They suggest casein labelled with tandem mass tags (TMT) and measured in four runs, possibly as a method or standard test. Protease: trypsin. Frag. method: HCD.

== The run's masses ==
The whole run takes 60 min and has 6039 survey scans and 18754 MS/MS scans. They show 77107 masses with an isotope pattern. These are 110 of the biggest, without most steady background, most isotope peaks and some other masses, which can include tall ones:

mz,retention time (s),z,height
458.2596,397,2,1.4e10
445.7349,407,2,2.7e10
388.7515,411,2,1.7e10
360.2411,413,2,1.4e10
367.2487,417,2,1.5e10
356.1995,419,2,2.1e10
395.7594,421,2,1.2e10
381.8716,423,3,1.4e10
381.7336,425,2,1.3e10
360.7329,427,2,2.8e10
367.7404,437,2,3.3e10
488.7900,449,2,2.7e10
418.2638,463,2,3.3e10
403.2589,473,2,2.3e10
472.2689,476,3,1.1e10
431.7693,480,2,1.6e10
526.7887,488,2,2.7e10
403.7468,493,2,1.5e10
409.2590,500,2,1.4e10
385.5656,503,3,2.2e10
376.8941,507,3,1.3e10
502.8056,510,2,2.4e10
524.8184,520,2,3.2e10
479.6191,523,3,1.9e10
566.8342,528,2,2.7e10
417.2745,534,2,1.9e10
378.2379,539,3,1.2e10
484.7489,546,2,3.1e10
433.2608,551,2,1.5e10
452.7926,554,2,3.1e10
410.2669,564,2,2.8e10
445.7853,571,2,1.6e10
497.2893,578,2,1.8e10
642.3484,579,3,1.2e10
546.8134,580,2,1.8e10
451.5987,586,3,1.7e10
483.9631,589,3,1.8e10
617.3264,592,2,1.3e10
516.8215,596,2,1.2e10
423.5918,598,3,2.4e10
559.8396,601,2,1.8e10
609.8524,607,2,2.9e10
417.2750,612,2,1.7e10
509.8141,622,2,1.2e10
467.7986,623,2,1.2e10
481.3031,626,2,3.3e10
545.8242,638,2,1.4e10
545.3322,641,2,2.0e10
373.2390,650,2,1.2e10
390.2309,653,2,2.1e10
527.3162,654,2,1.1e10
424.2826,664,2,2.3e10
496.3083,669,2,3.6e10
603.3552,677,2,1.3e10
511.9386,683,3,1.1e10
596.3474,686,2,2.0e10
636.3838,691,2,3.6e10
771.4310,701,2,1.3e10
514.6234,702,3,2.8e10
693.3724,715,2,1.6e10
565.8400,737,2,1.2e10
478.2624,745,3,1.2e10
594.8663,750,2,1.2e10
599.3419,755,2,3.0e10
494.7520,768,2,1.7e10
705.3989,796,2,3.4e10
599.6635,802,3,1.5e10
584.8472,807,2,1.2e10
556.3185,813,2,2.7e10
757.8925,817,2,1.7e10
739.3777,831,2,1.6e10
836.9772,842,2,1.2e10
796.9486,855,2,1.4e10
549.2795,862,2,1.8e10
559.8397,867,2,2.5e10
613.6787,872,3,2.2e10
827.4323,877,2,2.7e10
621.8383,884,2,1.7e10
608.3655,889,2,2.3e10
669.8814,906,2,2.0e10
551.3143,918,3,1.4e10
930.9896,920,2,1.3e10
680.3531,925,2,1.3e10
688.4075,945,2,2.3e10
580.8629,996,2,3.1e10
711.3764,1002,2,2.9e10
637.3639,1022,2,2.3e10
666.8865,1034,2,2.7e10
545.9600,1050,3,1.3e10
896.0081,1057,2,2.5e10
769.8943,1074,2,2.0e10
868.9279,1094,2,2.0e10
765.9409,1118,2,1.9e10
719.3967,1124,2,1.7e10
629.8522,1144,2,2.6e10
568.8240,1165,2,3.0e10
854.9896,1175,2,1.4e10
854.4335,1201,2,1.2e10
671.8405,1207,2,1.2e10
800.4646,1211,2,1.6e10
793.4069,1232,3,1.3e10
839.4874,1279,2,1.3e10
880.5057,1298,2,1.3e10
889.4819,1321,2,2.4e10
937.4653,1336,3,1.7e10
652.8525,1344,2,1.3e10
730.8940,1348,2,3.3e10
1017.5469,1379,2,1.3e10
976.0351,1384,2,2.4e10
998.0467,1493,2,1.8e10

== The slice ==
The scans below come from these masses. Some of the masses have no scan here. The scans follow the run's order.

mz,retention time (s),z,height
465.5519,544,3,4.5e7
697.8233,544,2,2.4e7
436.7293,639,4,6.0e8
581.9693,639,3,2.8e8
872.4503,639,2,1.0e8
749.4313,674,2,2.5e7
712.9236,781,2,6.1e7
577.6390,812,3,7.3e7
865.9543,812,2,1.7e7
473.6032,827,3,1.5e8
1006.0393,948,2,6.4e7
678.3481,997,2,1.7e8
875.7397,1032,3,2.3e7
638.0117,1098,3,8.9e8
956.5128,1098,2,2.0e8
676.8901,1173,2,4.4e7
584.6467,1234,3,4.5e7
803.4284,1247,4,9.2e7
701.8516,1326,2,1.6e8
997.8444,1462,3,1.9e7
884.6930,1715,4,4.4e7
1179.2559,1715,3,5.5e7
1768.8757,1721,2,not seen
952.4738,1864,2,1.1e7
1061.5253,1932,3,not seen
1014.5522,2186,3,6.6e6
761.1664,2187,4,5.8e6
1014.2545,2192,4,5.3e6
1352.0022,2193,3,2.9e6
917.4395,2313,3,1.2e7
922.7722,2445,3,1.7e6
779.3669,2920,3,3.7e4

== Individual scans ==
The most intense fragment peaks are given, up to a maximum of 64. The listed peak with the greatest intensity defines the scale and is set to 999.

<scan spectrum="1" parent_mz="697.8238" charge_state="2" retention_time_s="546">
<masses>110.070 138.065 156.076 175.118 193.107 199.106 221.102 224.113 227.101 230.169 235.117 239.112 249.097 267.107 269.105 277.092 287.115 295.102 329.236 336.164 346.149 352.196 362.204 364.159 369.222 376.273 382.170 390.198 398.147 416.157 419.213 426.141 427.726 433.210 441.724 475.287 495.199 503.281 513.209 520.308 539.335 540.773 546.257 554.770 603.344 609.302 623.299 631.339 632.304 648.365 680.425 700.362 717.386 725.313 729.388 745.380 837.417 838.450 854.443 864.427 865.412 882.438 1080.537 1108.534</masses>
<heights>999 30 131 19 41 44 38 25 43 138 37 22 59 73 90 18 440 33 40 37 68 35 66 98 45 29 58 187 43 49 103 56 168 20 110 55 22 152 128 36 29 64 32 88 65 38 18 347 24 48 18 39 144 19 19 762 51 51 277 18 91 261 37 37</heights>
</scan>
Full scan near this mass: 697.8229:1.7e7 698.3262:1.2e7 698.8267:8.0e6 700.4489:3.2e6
Annotation:
287.115 y2 +HM
416.157 y3 +E
513.209 y4 +P
390.198 b1 +[TMT6plex]-C[Carbamidomethyl]
503.281 b2 +L
631.339 b3 +Q
745.380 b4 +N
882.438 b5 +H
441.724 b5^2
1108.534 b7 +PE
554.770 b7^2
623.299 b8^2 +H
269.105 y2-H2O
398.147 y3-H2O
495.199 y4-H2O
864.427 b5-H2O
865.412 b5-NH3
433.210 b5-NH3^2
546.257 b7-NH3^2
362.204 a1
475.287 a2
603.344 a3
717.386 a4
854.443 a5
1080.537 a7
199.106 PE-CO internal
227.101 PE internal
235.117 HP internal
239.112 EH-CO internal
249.097 EH-H2O internal
267.107 EH internal
346.149 HPE-H2O internal
364.159 HPE internal
110.070 Imm-H
230.169 intact tag
Call: [TMT6plex]-C[Carbamidomethyl]LQNHPEHM
ID confidence: 99%
Also possible: n/a

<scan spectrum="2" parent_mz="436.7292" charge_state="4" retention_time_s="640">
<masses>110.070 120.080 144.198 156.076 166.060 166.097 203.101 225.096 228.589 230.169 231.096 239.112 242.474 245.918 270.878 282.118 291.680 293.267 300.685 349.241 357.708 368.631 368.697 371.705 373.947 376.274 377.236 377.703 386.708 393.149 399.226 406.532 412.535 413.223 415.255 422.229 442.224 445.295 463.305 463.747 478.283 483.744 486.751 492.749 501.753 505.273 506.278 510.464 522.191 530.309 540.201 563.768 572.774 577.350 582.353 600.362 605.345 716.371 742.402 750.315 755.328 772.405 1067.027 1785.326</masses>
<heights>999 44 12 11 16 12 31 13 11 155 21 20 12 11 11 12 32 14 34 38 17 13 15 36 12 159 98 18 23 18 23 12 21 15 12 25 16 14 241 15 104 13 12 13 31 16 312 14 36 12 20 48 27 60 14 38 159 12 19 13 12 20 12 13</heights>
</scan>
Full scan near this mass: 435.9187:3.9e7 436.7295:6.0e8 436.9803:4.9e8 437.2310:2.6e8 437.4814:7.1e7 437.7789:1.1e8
Annotation:
376.274 y1 +K[TMT6plex]
463.305 y2 +S
600.362 y3 +H
300.685 y3^2
772.405 y5 +GD
386.708 y5^2
501.753 y7^2 +TE
377.236 b1 +[TMT6plex]-F
506.278 b2 +E
605.345 b3 +V
742.402 b4 +H
371.705 b4^2
422.229 b5^2 +T
486.751 b6^2 +E
572.774 b8^2 +GD
445.295 y2-H2O
582.353 y3-H2O
291.680 y3-H2O^2
377.703 y5-H2O^2
442.224 y6-H2O^2
492.749 y7-H2O^2
413.223 b5-H2O^2
563.768 b8-H2O^2
349.241 a1
478.283 a2
577.350 a3
203.101 TE-CO internal
225.096 HS internal
231.096 TE internal
239.112 HT internal
110.070 Imm-H
120.080 Imm-F
230.169 intact tag
Call: [TMT6plex]-FEVHTEGDHSK[TMT6plex]
ID confidence: 99%
Also possible: n/a

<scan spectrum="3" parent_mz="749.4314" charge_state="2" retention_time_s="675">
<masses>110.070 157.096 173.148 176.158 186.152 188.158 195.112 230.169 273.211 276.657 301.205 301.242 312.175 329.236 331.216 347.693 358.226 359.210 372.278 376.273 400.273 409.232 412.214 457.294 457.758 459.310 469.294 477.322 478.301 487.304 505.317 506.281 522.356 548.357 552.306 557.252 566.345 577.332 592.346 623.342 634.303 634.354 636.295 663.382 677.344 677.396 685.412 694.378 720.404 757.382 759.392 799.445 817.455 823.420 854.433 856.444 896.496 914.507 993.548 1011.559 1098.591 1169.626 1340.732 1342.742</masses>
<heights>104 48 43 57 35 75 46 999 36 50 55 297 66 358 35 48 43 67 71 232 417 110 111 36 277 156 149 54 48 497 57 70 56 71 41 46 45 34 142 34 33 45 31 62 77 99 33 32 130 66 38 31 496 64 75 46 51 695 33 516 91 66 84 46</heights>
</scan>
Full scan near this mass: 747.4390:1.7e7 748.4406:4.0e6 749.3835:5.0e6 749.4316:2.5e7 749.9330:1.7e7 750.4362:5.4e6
Annotation:
376.273 y1 +K[TMT6plex]
505.317 y2 +E
592.346 y3 +S
663.382 y4 +A
720.404 y5 +G
817.455 y6 +P
409.232 y6^2
914.507 y7 +P
457.758 y7^2
1011.559 y8 +P
506.281 y8^2
1098.591 y9 +S
1169.626 y10 +A
329.236 b1 +[TMT6plex]-V
400.273 b2 +A
487.304 b3 +S
993.548 b9
799.445 y6-H2O
896.496 y7-H2O
469.294 b3-H2O
566.345 b4-H2O
301.242 a1
372.278 a2
459.310 a3
195.112 PP internal
230.169 intact tag
Call: [TMT6plex]-VASPPPGASEK[TMT6plex]
ID confidence: 99%
Also possible: n/a

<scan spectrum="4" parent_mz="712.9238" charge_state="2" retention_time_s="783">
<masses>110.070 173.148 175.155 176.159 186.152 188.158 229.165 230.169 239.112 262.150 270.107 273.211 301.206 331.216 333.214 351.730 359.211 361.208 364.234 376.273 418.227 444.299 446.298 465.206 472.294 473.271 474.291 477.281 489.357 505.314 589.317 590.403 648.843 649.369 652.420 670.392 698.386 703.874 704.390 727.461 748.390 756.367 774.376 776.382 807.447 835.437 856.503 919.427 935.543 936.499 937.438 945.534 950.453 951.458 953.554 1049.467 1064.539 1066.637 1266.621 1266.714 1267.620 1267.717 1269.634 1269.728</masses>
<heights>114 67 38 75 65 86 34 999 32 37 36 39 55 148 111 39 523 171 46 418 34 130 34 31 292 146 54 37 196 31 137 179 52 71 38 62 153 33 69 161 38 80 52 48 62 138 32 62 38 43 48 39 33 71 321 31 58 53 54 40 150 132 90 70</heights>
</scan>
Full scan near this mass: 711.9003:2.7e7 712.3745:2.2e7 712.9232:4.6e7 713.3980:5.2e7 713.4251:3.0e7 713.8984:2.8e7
Annotation:
376.273 y1 +K[TMT6plex]
489.357 y2 +L
590.403 y3 +T
727.461 y4 +H
364.234 y4^2
856.503 y5 +E
953.554 y6 +P
477.281 y6^2
1066.637 y7 +L
359.211 b1 +[TMT6plex]-E
472.294 b2 +L
698.386 b4 +PE
835.437 b5 +H
418.227 b5^2
936.499 b6 +T
935.543 y6-H2O
331.216 a1
444.299 a2
670.392 a4
807.447 a5
239.112 HT internal
465.206 PEHT internal
110.070 Imm-H
230.169 intact tag
Call: [TMT6plex]-ELPEHTLK[TMT6plex]
ID confidence: 65%
Also possible: [TMT6plex]-ELPEHTIK[TMT6plex] - 30%
Mass alone cannot separate the I and L versions.

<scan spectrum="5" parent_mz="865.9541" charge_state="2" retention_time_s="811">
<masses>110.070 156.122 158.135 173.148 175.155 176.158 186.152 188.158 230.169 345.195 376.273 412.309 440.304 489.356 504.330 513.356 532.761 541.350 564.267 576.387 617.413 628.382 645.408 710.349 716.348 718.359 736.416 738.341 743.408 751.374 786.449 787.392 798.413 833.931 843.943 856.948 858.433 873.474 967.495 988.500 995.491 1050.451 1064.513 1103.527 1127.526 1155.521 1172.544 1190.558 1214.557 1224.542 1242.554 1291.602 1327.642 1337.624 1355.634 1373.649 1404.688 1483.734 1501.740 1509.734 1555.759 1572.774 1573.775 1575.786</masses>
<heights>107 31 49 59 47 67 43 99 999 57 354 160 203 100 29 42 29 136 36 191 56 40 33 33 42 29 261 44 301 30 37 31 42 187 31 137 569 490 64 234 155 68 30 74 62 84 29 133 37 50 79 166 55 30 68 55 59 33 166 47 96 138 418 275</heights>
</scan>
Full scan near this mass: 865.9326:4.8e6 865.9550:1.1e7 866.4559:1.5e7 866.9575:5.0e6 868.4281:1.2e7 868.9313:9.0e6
Annotation:
376.273 y1 +K[TMT6plex]
489.356 y2 +L
576.387 y3 +S
736.416 y4 +C[Carbamidomethyl]
873.474 y5 +H
988.500 y6 +D
1103.527 y7 +D
1190.558 y8 +S
1291.602 y9 +T
1404.688 y10 +L
440.304 b2 +[TMT6plex]-PL
541.350 b3 +T
628.382 b4 +S
743.408 b5 +D
858.433 b6 +D
995.491 b7 +H
1155.521 b8 +C[Carbamidomethyl]
1242.554 b9 +S
1355.634 b10 +L
1172.544 y8-H2O
1224.542 b9-H2O
1337.624 b10-H2O
412.309 a2
513.356 a3
967.495 a7
1127.526 a8
1214.557 a9
1327.642 a10
856.948 parent-H2O^2
110.070 Imm-H
230.169 intact tag
Call: [TMT6plex]-PLTSDDHC[Carbamidomethyl]SLK[TMT6plex]
ID confidence: 99%
Also possible: n/a

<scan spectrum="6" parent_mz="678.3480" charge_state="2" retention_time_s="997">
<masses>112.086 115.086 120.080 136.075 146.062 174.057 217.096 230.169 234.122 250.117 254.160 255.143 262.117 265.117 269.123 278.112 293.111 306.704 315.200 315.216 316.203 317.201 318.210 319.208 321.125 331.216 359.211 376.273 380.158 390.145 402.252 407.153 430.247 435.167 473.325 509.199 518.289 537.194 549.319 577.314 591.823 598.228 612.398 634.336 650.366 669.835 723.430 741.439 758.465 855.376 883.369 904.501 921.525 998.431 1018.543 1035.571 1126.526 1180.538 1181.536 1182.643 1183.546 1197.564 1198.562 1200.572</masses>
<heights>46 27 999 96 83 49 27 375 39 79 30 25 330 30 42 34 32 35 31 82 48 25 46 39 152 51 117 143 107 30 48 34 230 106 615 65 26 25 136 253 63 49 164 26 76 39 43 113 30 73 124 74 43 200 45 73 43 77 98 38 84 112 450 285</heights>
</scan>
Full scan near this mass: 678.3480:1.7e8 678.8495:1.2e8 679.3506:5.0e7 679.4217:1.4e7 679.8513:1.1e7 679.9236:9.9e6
Annotation:
376.273 y1 +K[TMT6plex]
473.325 y2 +P
758.465 y4 +ER
921.525 y5 +Y
1035.571 y6 +N
518.289 y6^2
1182.643 y7 +F
591.823 y7^2
174.057 b1 +[Acetyl]-M
321.125 b2 +F
435.167 b3 +N
598.228 b4 +Y
883.369 b6 +ER
612.398 y3-NH3
741.439 y4-NH3
904.501 y5-NH3
1018.543 y6-NH3
146.062 a1
855.376 a6
669.835 parent-NH3^2
234.122 FN-CO internal
250.117 NY-CO internal
254.160 RP internal
262.117 FN internal
265.117 YE-CO internal
278.112 NY internal
293.111 YE internal
407.153 NYE internal
112.086 Imm-R-NH3
120.080 Imm-F
136.075 Imm-Y
230.169 intact tag
Call: [Acetyl]-MFNYERPK[TMT6plex]
ID confidence: 99%
Also possible: n/a

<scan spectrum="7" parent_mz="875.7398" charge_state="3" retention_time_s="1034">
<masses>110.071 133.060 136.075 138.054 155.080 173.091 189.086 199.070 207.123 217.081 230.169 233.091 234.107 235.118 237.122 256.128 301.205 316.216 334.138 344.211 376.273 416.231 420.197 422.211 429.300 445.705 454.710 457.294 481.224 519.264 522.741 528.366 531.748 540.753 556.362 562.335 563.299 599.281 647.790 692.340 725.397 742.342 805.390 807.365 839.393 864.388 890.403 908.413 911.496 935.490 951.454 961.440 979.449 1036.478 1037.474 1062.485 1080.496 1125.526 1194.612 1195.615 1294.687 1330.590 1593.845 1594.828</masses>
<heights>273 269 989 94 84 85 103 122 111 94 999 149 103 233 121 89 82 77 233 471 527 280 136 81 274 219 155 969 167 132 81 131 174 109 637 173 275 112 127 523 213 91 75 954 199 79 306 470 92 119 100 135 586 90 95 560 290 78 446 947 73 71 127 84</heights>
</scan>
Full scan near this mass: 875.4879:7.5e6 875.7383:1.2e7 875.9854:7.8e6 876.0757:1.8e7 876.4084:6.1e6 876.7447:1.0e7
Annotation:
133.060 y1 +N
234.107 y2 +T
742.342 y7
839.393 y8 +P
420.197 y8^2
1125.526 y11 +ATN
301.205 b1 +[TMT6plex]-A
416.231 b2 +D
563.299 b3 +F
692.340 b4 +E
807.365 b5 +D
908.413 b6 +T
979.449 b7 +A
1080.496 b8 +T
1330.590 b10 +YS
217.081 y2-NH3
1036.478 y10-H2O
890.403 b6-H2O
961.440 b7-H2O
1062.485 b8-H2O
951.454 a7
155.080 TA-H2O internal
173.091 TA internal
189.086 ST internal
207.123 PH-CO internal
235.118 PH internal
422.211 HGQV internal
519.264 PHGQV internal
110.071 Imm-H
136.075 Imm-Y
230.169 intact tag
1037.474 y10-H2O isotope
Call: [TMT6plex]-ADFEDTATYSAVATNPHGQVSTN
ID confidence: 99%
Also possible: n/a

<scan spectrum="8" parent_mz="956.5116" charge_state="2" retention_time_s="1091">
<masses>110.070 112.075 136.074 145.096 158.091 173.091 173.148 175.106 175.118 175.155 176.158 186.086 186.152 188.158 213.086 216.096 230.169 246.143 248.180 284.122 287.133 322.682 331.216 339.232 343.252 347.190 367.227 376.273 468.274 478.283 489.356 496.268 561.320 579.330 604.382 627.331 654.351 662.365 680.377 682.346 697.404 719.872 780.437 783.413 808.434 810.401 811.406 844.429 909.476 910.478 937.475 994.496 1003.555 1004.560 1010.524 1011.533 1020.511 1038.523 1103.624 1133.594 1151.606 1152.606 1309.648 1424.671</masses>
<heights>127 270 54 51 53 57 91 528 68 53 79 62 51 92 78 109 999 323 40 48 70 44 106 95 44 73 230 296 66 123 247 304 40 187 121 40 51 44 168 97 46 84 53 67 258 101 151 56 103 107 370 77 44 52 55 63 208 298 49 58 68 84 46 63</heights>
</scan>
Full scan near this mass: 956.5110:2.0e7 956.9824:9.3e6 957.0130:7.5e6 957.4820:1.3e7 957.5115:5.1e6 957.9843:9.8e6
Annotation:
376.273 y1 +K[TMT6plex]
489.356 y2 +I
604.382 y3 +D
1003.555 y7
367.227 b1 +[TMT6plex]-H
496.268 b2 +E
682.346 b3 +W
810.401 b4 +Q
909.476 b5 +V
339.232 a1
468.274 a2
654.351 a3
110.070 Imm-H
230.169 intact tag
910.478 b5 isotope
1004.560 y7 isotope
Call: [TMT6plex]-HEWQVNGLDDIK[TMT6plex]
ID confidence: 99%
Also possible: n/a

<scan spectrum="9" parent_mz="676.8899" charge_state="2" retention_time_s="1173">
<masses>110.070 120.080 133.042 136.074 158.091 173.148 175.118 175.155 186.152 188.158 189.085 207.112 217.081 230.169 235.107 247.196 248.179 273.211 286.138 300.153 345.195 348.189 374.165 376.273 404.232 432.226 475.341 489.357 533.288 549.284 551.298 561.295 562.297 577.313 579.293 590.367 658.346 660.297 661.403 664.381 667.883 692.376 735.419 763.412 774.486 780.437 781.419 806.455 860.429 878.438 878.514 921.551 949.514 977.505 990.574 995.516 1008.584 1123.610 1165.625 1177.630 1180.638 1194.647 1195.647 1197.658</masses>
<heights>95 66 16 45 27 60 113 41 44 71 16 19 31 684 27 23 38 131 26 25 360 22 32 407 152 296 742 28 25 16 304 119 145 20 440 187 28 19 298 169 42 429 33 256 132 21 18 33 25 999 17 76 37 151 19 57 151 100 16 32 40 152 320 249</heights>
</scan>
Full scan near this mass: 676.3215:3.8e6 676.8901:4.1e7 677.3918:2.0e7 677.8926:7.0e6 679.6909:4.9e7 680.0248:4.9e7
Annotation:
376.273 y1 +K[TMT6plex]
475.341 y2 +V
590.367 y3 +D
661.403 y4 +A
774.486 y5 +L
921.551 y6 +F
1008.584 y7 +S
345.195 b1 +[TMT6plex]-D
432.226 b2 +S
579.293 b3 +F
692.376 b4 +L
763.412 b5 +A
878.438 b6 +D
977.505 b7 +V
990.574 y7-H2O
860.429 b6-H2O
404.232 a2
551.298 a3
664.381 a4
735.419 a5
949.514 a7
667.883 parent-H2O^2
207.112 SF-CO internal
235.107 SF internal
286.138 ADV internal
300.153 LAD internal
348.189 SFL internal
120.080 Imm-F
230.169 intact tag
Call: [TMT6plex]-DSFLADVK[TMT6plex]
ID confidence: 99%
Also possible: n/a

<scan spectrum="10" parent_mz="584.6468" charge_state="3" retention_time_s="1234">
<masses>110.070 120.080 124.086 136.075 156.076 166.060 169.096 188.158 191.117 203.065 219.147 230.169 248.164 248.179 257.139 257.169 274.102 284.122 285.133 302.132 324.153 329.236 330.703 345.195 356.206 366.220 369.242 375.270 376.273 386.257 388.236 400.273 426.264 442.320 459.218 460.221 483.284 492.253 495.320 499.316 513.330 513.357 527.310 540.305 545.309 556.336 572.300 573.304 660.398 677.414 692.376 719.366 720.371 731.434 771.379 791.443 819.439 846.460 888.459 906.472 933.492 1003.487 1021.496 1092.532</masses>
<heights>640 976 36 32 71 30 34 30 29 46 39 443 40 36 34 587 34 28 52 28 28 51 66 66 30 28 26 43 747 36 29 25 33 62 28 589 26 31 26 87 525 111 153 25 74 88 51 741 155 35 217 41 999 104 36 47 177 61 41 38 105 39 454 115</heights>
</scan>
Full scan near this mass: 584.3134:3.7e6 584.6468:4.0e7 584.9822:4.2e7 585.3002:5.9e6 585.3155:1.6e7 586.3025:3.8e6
Annotation:
376.273 y1 +K[TMT6plex]
513.330 y2 +H
257.169 y2^2
660.398 y3 +F
330.703 y3^2
731.434 y4 +A
366.220 y4^2
846.460 y5 +D
933.492 y6 +S
345.195 b1 +[TMT6plex]-D
460.221 b2 +D
573.304 b3 +L
720.371 b4 +F
819.439 b5 +V
906.472 b6 +S
1021.496 b7 +D
1092.532 b8 +A
495.320 y2-H2O
888.459 b6-H2O
1003.487 b7-H2O
545.309 a3
692.376 a4
791.443 a5
203.065 SD internal
257.139 FH-CO internal
274.102 SDA internal
284.122 VSD-H2O internal
285.133 FH internal
302.132 VSD internal
110.070 Imm-H
120.080 Imm-F
230.169 intact tag
Call: [TMT6plex]-DDLFVSDAFHK[TMT6plex]
ID confidence: 99%
Also possible: n/a

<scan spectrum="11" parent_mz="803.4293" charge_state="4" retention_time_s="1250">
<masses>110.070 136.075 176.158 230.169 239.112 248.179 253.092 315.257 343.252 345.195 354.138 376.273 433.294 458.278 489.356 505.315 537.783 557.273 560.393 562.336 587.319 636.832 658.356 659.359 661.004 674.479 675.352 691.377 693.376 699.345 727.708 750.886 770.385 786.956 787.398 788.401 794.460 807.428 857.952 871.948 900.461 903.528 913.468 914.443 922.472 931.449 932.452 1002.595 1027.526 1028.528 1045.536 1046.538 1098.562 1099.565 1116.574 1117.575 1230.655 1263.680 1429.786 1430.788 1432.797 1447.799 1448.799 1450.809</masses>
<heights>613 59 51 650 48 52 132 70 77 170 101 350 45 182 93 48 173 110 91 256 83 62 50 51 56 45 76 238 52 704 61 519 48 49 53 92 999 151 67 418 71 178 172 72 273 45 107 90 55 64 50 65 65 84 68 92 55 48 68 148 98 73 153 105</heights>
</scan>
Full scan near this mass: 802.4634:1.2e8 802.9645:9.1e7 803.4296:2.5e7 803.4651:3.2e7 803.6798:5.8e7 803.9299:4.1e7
Annotation:
376.273 y1 +K[TMT6plex]
505.315 y2 +E
562.336 y3 +G
691.377 y4 +E
903.528 y6 +VI
1002.595 y7 +V
345.195 b1 +[TMT6plex]-D
557.273 b3 +PD
537.783 b5^2 +C[Carbamidomethyl]K[TMT6plex]
636.832 b7^2 +PT
693.376 b8^2 +I
750.886 b9^2 +D
807.428 b10^2 +L
871.948 b11^2 +E
922.472 b12^2 +T
661.004 b13^3 +H
699.345 b14^3 +D
1450.809 y11-H2O
913.468 b12-H2O^2
239.112 TH internal
253.092 HD internal
354.138 THD internal
110.070 Imm-H
230.169 intact tag
Call: [TMT6plex]-DPDC[Carbamidomethyl]K[TMT6plex]PTIDLETHDIVVIEGEK[TMT6plex]
ID confidence: 99%
Also possible: n/a

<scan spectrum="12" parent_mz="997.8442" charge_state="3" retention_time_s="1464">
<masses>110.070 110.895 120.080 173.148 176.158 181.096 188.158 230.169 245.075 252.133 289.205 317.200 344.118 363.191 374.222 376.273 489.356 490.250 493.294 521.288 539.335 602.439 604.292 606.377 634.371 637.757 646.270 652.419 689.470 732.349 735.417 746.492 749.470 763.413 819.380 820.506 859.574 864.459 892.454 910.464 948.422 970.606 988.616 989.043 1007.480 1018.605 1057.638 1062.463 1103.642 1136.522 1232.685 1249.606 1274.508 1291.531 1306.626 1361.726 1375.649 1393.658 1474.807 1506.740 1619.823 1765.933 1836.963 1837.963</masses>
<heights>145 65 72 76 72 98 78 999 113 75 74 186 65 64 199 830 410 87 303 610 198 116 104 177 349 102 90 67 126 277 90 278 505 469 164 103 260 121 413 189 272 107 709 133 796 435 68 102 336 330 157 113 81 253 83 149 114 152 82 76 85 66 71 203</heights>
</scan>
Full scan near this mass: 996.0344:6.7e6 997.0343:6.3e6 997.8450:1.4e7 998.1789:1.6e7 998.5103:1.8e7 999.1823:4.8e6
Annotation:
376.273 y1 +K[TMT6plex]
539.335 y2 +Y
652.419 y3 +L
749.470 y4 +P
820.506 y5 +A
1018.605 y7 +PT
490.250 b2 +[TMT6plex]-ME
604.292 b3 +N
732.349 b4 +Q
819.380 b5 +S
948.422 b6 +E
1062.463 b7 +N
1291.531 b9 +ND
1274.508 b9-NH3
344.118 NND internal
230.169 intact tag
Call: [TMT6plex]-MENQSENNDIDEVIIPTAPLYK[TMT6plex]
ID confidence: 99%
Also possible: n/a
Further peaks fit a co-eluting peptide: [TMT6plex]-SGFIEEDELGSILK[TMT6plex] (2+, m/z 998.05): b2 374.222, y2 489.356, b3 521.288, y3 602.439, b4 634.371, y4 689.470, y5 746.492, b5 763.413, y6 859.574, b6 892.454, y7 988.616, b7 1007.480, y8 1103.642, b8 1136.522, y9 1232.685, b9 1249.606, b10 1306.626, y10 1361.726, b11 1393.658, y11 1474.807, b12 1506.740, b13 1619.823

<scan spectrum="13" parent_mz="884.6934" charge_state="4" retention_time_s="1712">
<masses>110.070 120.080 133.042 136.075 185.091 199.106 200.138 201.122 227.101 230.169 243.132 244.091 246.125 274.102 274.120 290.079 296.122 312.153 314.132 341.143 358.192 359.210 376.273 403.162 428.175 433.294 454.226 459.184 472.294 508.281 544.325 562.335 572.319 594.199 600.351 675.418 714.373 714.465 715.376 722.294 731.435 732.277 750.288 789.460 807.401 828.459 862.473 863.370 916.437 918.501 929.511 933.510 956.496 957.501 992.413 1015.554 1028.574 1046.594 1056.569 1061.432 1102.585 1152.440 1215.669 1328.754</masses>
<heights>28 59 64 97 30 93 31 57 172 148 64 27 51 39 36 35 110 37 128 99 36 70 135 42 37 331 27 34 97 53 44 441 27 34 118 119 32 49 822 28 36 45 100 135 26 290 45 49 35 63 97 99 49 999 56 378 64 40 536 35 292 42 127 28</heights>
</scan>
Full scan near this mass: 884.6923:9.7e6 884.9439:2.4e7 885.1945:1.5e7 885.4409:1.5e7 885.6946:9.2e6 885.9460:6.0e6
Annotation:
376.273 y1 +K[TMT6plex]
433.294 y2 +G
562.335 y3 +E
675.418 y4 +I
789.460 y5 +N
918.501 y6 +E
1015.554 y7 +P
508.281 y7^2
1102.585 y8 +S
1215.669 y9 +I
1328.754 y10 +I
359.210 b1 +[TMT6plex]-E
472.294 b2 +L
600.351 b3 +Q
715.376 b4 +D
828.459 b5 +I
957.501 b6 +E
1056.569 b7 +V
544.325 y3-H2O
929.511 a6
1028.574 a7
185.091 SP internal
199.106 PE-CO internal
201.122 IS internal
227.101 PE internal
243.132 IE internal
244.091 QD internal
246.125 C[Carbamidomethyl]I-CO internal
274.102 SGE internal
274.120 C[Carbamidomethyl]I internal
290.079 EC[Carbamidomethyl] internal
296.122 PES-H2O internal
314.132 PES internal
341.143 PEN internal
403.162 LEC[Carbamidomethyl] internal
428.175 SPEN internal
454.226 PENI internal
133.042 Imm-C(cam)
136.075 Imm-Y
230.169 intact tag
Call: [TMT6plex]-ELQDIEVPESYSGELEC[Carbamidomethyl]IISPENIEGK[TMT6plex]
ID confidence: 99%
Also possible: n/a

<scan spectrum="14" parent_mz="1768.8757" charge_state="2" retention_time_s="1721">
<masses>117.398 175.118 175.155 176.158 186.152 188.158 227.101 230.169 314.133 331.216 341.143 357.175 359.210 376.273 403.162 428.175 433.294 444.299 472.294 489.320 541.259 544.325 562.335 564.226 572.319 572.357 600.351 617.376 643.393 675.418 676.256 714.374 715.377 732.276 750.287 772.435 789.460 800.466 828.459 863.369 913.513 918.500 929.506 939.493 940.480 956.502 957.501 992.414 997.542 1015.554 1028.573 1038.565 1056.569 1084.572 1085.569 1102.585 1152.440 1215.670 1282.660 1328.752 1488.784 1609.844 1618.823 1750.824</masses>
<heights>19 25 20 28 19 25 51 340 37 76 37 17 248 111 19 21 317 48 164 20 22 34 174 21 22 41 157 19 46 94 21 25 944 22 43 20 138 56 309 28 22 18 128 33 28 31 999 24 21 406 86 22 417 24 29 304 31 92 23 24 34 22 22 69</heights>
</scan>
Annotation:
376.273 y1 +K[TMT6plex]
433.294 y2 +G
562.335 y3 +E
675.418 y4 +I
789.460 y5 +N
918.500 y6 +E
1015.554 y7 +P
1102.585 y8 +S
1215.670 y9 +I
1328.752 y10 +I
1488.784 y11 +C[Carbamidomethyl]
359.210 b1 +[TMT6plex]-E
472.294 b2 +L
600.351 b3 +Q
715.377 b4 +D
828.459 b5 +I
957.501 b6 +E
1056.569 b7 +V
1282.660 b9 +PE
544.325 y3-H2O
772.435 y5-NH3
997.542 y7-H2O
1084.572 y8-H2O
1085.569 y8-NH3
939.493 b6-H2O
940.480 b6-NH3
1038.565 b7-H2O
331.216 a1
444.299 a2
572.357 a3
800.466 a5
929.506 a6
1028.573 a7
227.101 PE internal
314.133 PES internal
341.143 PEN internal
357.175 LQD internal
403.162 LEC[Carbamidomethyl] internal
428.175 SPEN internal
564.226 PESYS internal
230.169 intact tag
Call: [TMT6plex]-ELQDIEVPESYSGELEC[Carbamidomethyl]IISPENIEGK[TMT6plex] selected as M+1
ID confidence: 99%
Also possible: n/a

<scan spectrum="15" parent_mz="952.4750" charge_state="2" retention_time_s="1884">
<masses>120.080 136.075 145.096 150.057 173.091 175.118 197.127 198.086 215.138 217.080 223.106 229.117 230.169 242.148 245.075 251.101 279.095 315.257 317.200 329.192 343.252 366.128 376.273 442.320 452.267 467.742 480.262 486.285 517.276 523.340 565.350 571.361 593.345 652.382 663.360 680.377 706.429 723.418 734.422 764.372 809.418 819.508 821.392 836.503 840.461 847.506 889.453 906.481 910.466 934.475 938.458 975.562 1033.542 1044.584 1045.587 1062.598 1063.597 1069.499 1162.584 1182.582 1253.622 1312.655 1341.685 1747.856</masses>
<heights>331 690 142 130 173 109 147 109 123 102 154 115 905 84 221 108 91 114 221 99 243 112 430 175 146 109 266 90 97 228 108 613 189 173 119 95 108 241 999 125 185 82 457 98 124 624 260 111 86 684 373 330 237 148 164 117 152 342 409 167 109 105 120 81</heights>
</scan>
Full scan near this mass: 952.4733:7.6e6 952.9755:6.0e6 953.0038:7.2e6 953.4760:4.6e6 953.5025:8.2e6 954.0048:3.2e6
Annotation:
150.057 y1 +M
343.252 b1 +[TMT6plex]-I
442.320 b2 +V
571.361 b3 +E
734.422 b4 +Y
847.506 b5 +L
975.562 b6 +Q
1062.598 b7 +S
1044.584 b7-H2O
315.257 a1
706.429 a4
819.508 a5
366.128 SYD internal
136.075 Imm-Y
230.169 intact tag
1045.587 b7-H2O isotope
1063.597 b7 isotope
Call: [TMT6plex]-IVEYLQSYDEITAM
ID confidence: 99%
Also possible: n/a

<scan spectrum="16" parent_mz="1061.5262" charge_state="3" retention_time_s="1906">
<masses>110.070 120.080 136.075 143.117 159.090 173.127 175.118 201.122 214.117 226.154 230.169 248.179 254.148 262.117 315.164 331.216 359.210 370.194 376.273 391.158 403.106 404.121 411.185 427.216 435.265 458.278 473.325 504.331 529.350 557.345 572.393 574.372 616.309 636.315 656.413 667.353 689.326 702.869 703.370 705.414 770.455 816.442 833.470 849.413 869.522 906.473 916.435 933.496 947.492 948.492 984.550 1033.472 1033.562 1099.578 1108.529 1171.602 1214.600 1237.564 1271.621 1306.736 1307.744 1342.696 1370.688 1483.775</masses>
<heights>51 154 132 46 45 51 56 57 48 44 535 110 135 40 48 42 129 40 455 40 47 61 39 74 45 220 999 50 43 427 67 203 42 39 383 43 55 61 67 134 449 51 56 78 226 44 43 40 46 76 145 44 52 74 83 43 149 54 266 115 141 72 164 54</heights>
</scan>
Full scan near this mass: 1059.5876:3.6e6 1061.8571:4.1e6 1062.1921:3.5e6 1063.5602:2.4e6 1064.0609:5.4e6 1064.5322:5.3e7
Annotation: none made
Call: not identified

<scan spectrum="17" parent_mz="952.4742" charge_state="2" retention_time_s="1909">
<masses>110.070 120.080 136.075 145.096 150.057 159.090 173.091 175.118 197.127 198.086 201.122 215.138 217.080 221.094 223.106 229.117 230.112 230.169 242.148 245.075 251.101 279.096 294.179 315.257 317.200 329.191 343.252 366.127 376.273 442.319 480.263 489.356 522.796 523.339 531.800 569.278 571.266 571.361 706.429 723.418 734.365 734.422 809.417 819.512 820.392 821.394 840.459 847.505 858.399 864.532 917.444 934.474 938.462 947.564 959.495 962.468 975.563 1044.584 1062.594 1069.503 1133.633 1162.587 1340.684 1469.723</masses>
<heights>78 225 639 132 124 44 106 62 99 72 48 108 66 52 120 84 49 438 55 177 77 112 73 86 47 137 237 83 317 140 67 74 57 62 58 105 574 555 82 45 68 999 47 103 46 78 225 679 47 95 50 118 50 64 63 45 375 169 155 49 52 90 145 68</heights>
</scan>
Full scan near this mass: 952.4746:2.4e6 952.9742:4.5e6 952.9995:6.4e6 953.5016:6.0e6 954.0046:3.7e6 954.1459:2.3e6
Same precursor as scan 15 and at about the same time. Shared peaks include scan 15's b1, b2, b3, b4, b5, b6, b7 and y1.
Annotation:
150.057 y1 +M
221.094 y2 +A
343.252 b1 +[TMT6plex]-I
442.319 b2 +V
571.361 b3 +E
734.422 b4 +Y
847.505 b5 +L
975.563 b6 +Q
1062.594 b7 +S
1340.684 b9 +YD
1469.723 b10 +E
1044.584 b7-H2O
315.257 a1
706.429 a4
819.512 a5
947.564 a6
145.096 TA-CO internal
173.091 TA internal
197.127 IT-H2O internal
201.122 VE-CO internal
215.138 IT internal
217.080 DE-CO internal
223.106 SY-CO internal
229.117 VE internal
242.148 LQ internal
245.075 DE internal
251.101 SY internal
279.096 YD internal
366.127 SYD internal
136.075 Imm-Y
230.169 intact tag
Call: [TMT6plex]-IVEYLQSYDEITAM
ID confidence: 99%
Also possible: n/a

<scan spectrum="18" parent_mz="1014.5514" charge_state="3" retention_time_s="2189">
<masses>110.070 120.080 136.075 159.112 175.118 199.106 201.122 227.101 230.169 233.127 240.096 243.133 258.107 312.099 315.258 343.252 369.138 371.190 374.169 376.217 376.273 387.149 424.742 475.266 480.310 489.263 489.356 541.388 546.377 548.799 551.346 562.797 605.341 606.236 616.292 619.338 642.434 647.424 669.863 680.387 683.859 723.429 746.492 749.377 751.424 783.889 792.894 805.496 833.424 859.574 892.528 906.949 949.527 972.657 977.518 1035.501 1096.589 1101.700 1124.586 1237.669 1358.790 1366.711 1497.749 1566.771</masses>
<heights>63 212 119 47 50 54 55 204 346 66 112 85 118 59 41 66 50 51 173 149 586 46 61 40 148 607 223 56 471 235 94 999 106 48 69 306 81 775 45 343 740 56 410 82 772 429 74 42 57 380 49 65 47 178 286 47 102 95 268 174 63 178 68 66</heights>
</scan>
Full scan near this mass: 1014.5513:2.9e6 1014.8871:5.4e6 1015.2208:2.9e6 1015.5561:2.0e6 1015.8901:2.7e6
Annotation:
376.273 y1 +K[TMT6plex]
489.356 y2 +I
546.377 y3 +G
647.424 y4 +T
746.492 y5 +V
859.574 y6 +L
972.657 y7 +I
1101.700 y8 +E
1358.790 y10 +EQ
343.252 b1 +[TMT6plex]-I
480.310 b2 +H
551.346 b3 +A
680.387 b4 +E
751.424 b5 +A
376.217 b5^2
424.742 b6^2 +P
977.518 b7 +E
489.263 b7^2
1124.586 b8 +F
562.797 b8^2
1237.669 b9 +I
619.338 b9^2
1366.711 b10 +E
683.859 b10^2
1497.749 b11 +M
749.377 b11^2
792.894 b12^2 +S
906.949 b14^2 +VE
1035.501 b16^2 +QE
1566.771 b12-H2O
783.889 b12-H2O^2
833.424 b13-H2O^2
315.258 a1
723.429 a5
949.527 a7
1096.589 a8
199.106 PE-CO internal
201.122 VT internal
227.101 PE internal
240.096 EQ-H2O internal
243.133 IE internal
258.107 EQ internal
369.138 EQE-H2O internal
371.190 QEI internal
374.169 PEF internal
387.149 EQE internal
616.292 PEFIE internal
110.070 Imm-H
120.080 Imm-F
230.169 intact tag
Call: [TMT6plex]-IHAEAPEFIEMSVEQEILVTGIK[TMT6plex]
ID confidence: 99%
Also possible: n/a

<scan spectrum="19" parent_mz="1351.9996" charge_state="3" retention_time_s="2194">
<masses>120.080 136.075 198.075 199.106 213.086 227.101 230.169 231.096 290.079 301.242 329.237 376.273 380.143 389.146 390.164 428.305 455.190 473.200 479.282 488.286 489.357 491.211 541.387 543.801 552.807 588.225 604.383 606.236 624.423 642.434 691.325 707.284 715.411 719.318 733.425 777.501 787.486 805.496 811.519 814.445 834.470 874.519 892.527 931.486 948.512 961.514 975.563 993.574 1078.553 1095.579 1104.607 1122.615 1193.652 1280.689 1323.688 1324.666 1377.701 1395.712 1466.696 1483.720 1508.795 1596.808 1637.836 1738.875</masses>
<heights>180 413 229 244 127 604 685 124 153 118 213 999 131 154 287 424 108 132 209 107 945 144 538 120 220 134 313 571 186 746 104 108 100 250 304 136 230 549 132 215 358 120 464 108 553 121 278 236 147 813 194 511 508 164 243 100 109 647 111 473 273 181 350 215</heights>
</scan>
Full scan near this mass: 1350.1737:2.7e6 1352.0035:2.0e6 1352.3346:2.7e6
Annotation:
376.273 y1 +K[TMT6plex]
489.357 y2 +L
604.383 y3 +D
733.425 y4 +E
834.470 y5 +T
948.512 y6 +N
1095.579 y7 +F
1323.688 y9 +EV
1483.720 y10 +C[Carbamidomethyl]
1596.808 y11 +I
329.237 b1 +[TMT6plex]-V
428.305 b2 +V
541.387 b3 +L
642.434 b4 +T
805.496 b5 +Y
892.527 b6 +S
993.574 b7 +T
1122.615 b8 +E
1193.652 b9 +A
1280.689 b10 +S
1395.712 b11 +D
1508.795 b12 +L
1637.836 b13 +E
1738.875 b14 +T
715.411 y4-H2O
931.486 y6-NH3
1078.553 y7-NH3
1466.696 y10-NH3
624.423 b4-H2O
787.486 b5-H2O
874.519 b6-H2O
975.563 b7-H2O
1104.607 b8-H2O
1377.701 b11-H2O
301.242 a1
777.501 a5
199.106 TP internal
213.086 TE-H2O internal
227.101 PE internal
231.096 TE internal
290.079 C[Carbamidomethyl]E internal
380.143 YTD internal
389.146 C[Carbamidomethyl]EV internal
390.164 PEY internal
491.211 TPEY internal
606.236 PEYTD internal
719.318 PEYTDL internal
120.080 Imm-F
136.075 Imm-Y
230.169 intact tag
Call: [TMT6plex]-VVLTYSTEASDLETPEYTDLIC[Carbamidomethyl]EVFNTEDLK[TMT6plex] selected as M+1
ID confidence: 99%
Also possible: n/a

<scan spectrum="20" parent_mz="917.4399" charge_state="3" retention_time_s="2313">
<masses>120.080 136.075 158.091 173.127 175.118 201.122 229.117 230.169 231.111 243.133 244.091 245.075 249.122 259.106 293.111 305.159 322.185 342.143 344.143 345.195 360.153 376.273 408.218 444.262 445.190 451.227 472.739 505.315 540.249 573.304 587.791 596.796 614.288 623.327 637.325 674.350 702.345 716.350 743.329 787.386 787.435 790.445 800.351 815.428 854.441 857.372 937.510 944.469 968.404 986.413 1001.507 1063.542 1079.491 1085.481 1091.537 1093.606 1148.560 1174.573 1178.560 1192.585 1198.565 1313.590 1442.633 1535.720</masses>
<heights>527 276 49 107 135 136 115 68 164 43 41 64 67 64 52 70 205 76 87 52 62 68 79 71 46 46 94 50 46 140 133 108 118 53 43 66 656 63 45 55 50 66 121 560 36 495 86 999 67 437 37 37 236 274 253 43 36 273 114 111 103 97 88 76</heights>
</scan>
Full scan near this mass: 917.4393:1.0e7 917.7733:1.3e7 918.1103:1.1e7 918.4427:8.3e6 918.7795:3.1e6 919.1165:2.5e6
Annotation:
376.273 y1 +K[TMT6plex]
505.315 y2 +E
716.350 b5
787.386 b6 +A
1079.491 b8 +EY
1178.560 b9 +V
120.080 Imm-F
136.075 Imm-Y
230.169 intact tag
Call: [TMT6plex]-WGDAGAEYVVESTGNFTTMEK[TMT6plex]
ID confidence: 90%
Also possible: n/a

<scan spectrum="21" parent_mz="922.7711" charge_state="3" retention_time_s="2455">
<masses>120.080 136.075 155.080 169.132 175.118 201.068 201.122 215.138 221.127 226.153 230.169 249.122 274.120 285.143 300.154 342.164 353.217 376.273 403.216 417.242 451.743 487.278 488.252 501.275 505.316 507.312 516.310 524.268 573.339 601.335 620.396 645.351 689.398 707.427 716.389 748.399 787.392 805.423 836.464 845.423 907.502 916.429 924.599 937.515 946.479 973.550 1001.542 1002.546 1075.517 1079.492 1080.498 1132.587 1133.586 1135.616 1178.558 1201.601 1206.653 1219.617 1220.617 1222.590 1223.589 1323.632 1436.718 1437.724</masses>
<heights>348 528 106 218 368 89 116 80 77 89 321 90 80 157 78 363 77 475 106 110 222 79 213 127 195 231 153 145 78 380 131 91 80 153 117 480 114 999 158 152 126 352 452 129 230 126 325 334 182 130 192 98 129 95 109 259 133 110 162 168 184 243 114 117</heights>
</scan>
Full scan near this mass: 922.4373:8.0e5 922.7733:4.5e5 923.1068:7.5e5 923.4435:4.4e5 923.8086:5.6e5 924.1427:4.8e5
Relative to scan 20, this peptide measures about 15.99 Da heavier. The peaks in common include that scan's b6, b8, b9, y1 and y2.
Annotation:
376.273 y1 +K[TMT6plex]
505.316 y2 +E
787.392 b6
916.429 b7 +E
1079.492 b8 +Y
1178.558 b9 +V
689.398 y4-CH4SO
937.515 y6-CH4SO
120.080 Imm-F
136.075 Imm-Y
230.169 intact tag
Call: [TMT6plex]-WGDAGAEYVVESTGNFTTM[Oxidation]EK[TMT6plex]
ID confidence: 90%
Also possible: n/a

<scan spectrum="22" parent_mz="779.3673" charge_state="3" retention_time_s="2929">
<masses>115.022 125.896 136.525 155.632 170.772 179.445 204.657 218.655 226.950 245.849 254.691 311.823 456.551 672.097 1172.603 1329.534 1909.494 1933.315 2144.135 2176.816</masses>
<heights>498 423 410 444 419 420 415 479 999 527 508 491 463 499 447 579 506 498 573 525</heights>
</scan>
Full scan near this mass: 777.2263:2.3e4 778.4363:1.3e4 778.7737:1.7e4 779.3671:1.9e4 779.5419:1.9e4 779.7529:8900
Annotation: none made
Call: none found

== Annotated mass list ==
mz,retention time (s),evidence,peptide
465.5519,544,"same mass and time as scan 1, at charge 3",[TMT6plex]-C[Carbamidomethyl]LQNHPEHM
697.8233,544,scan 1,[TMT6plex]-C[Carbamidomethyl]LQNHPEHM
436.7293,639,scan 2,[TMT6plex]-FEVHTEGDHSK[TMT6plex]
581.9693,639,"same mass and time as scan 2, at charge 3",[TMT6plex]-FEVHTEGDHSK[TMT6plex]
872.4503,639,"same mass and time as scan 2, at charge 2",[TMT6plex]-FEVHTEGDHSK[TMT6plex]
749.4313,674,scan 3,[TMT6plex]-VASPPPGASEK[TMT6plex]
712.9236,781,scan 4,[TMT6plex]-ELPEHTLK[TMT6plex] (I or L uncertain)
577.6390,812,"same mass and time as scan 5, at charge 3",[TMT6plex]-PLTSDDHC[Carbamidomethyl]SLK[TMT6plex]
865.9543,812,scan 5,[TMT6plex]-PLTSDDHC[Carbamidomethyl]SLK[TMT6plex]
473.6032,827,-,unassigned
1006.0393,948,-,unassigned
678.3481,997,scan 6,[Acetyl]-MFNYERPK[TMT6plex]
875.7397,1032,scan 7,[TMT6plex]-ADFEDTATYSAVATNPHGQVSTN
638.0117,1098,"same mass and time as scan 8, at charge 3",[TMT6plex]-HEWQVNGLDDIK[TMT6plex]
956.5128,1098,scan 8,[TMT6plex]-HEWQVNGLDDIK[TMT6plex]
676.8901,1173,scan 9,[TMT6plex]-DSFLADVK[TMT6plex]
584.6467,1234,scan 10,[TMT6plex]-DDLFVSDAFHK[TMT6plex]
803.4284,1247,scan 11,[TMT6plex]-DPDC[Carbamidomethyl]K[TMT6plex]PTIDLETHDIVVIEGEK[TMT6plex]
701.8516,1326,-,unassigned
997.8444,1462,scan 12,[TMT6plex]-MENQSENNDIDEVIIPTAPLYK[TMT6plex]
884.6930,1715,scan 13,[TMT6plex]-ELQDIEVPESYSGELEC[Carbamidomethyl]IISPENIEGK[TMT6plex]
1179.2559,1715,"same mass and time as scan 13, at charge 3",[TMT6plex]-ELQDIEVPESYSGELEC[Carbamidomethyl]IISPENIEGK[TMT6plex]
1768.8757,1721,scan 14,[TMT6plex]-ELQDIEVPESYSGELEC[Carbamidomethyl]IISPENIEGK[TMT6plex] selected as M+1
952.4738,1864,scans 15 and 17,[TMT6plex]-IVEYLQSYDEITAM
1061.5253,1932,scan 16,unassigned
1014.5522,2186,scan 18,[TMT6plex]-IHAEAPEFIEMSVEQEILVTGIK[TMT6plex]
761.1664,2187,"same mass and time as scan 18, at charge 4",[TMT6plex]-IHAEAPEFIEMSVEQEILVTGIK[TMT6plex]
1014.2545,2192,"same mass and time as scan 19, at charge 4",[TMT6plex]-VVLTYSTEASDLETPEYTDLIC[Carbamidomethyl]EVFNTEDLK[TMT6plex] selected as M+1
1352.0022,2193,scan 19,[TMT6plex]-VVLTYSTEASDLETPEYTDLIC[Carbamidomethyl]EVFNTEDLK[TMT6plex] selected as M+1
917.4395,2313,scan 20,[TMT6plex]-WGDAGAEYVVESTGNFTTMEK[TMT6plex]
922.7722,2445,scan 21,[TMT6plex]-WGDAGAEYVVESTGNFTTM[Oxidation]EK[TMT6plex]
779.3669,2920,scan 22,unassigned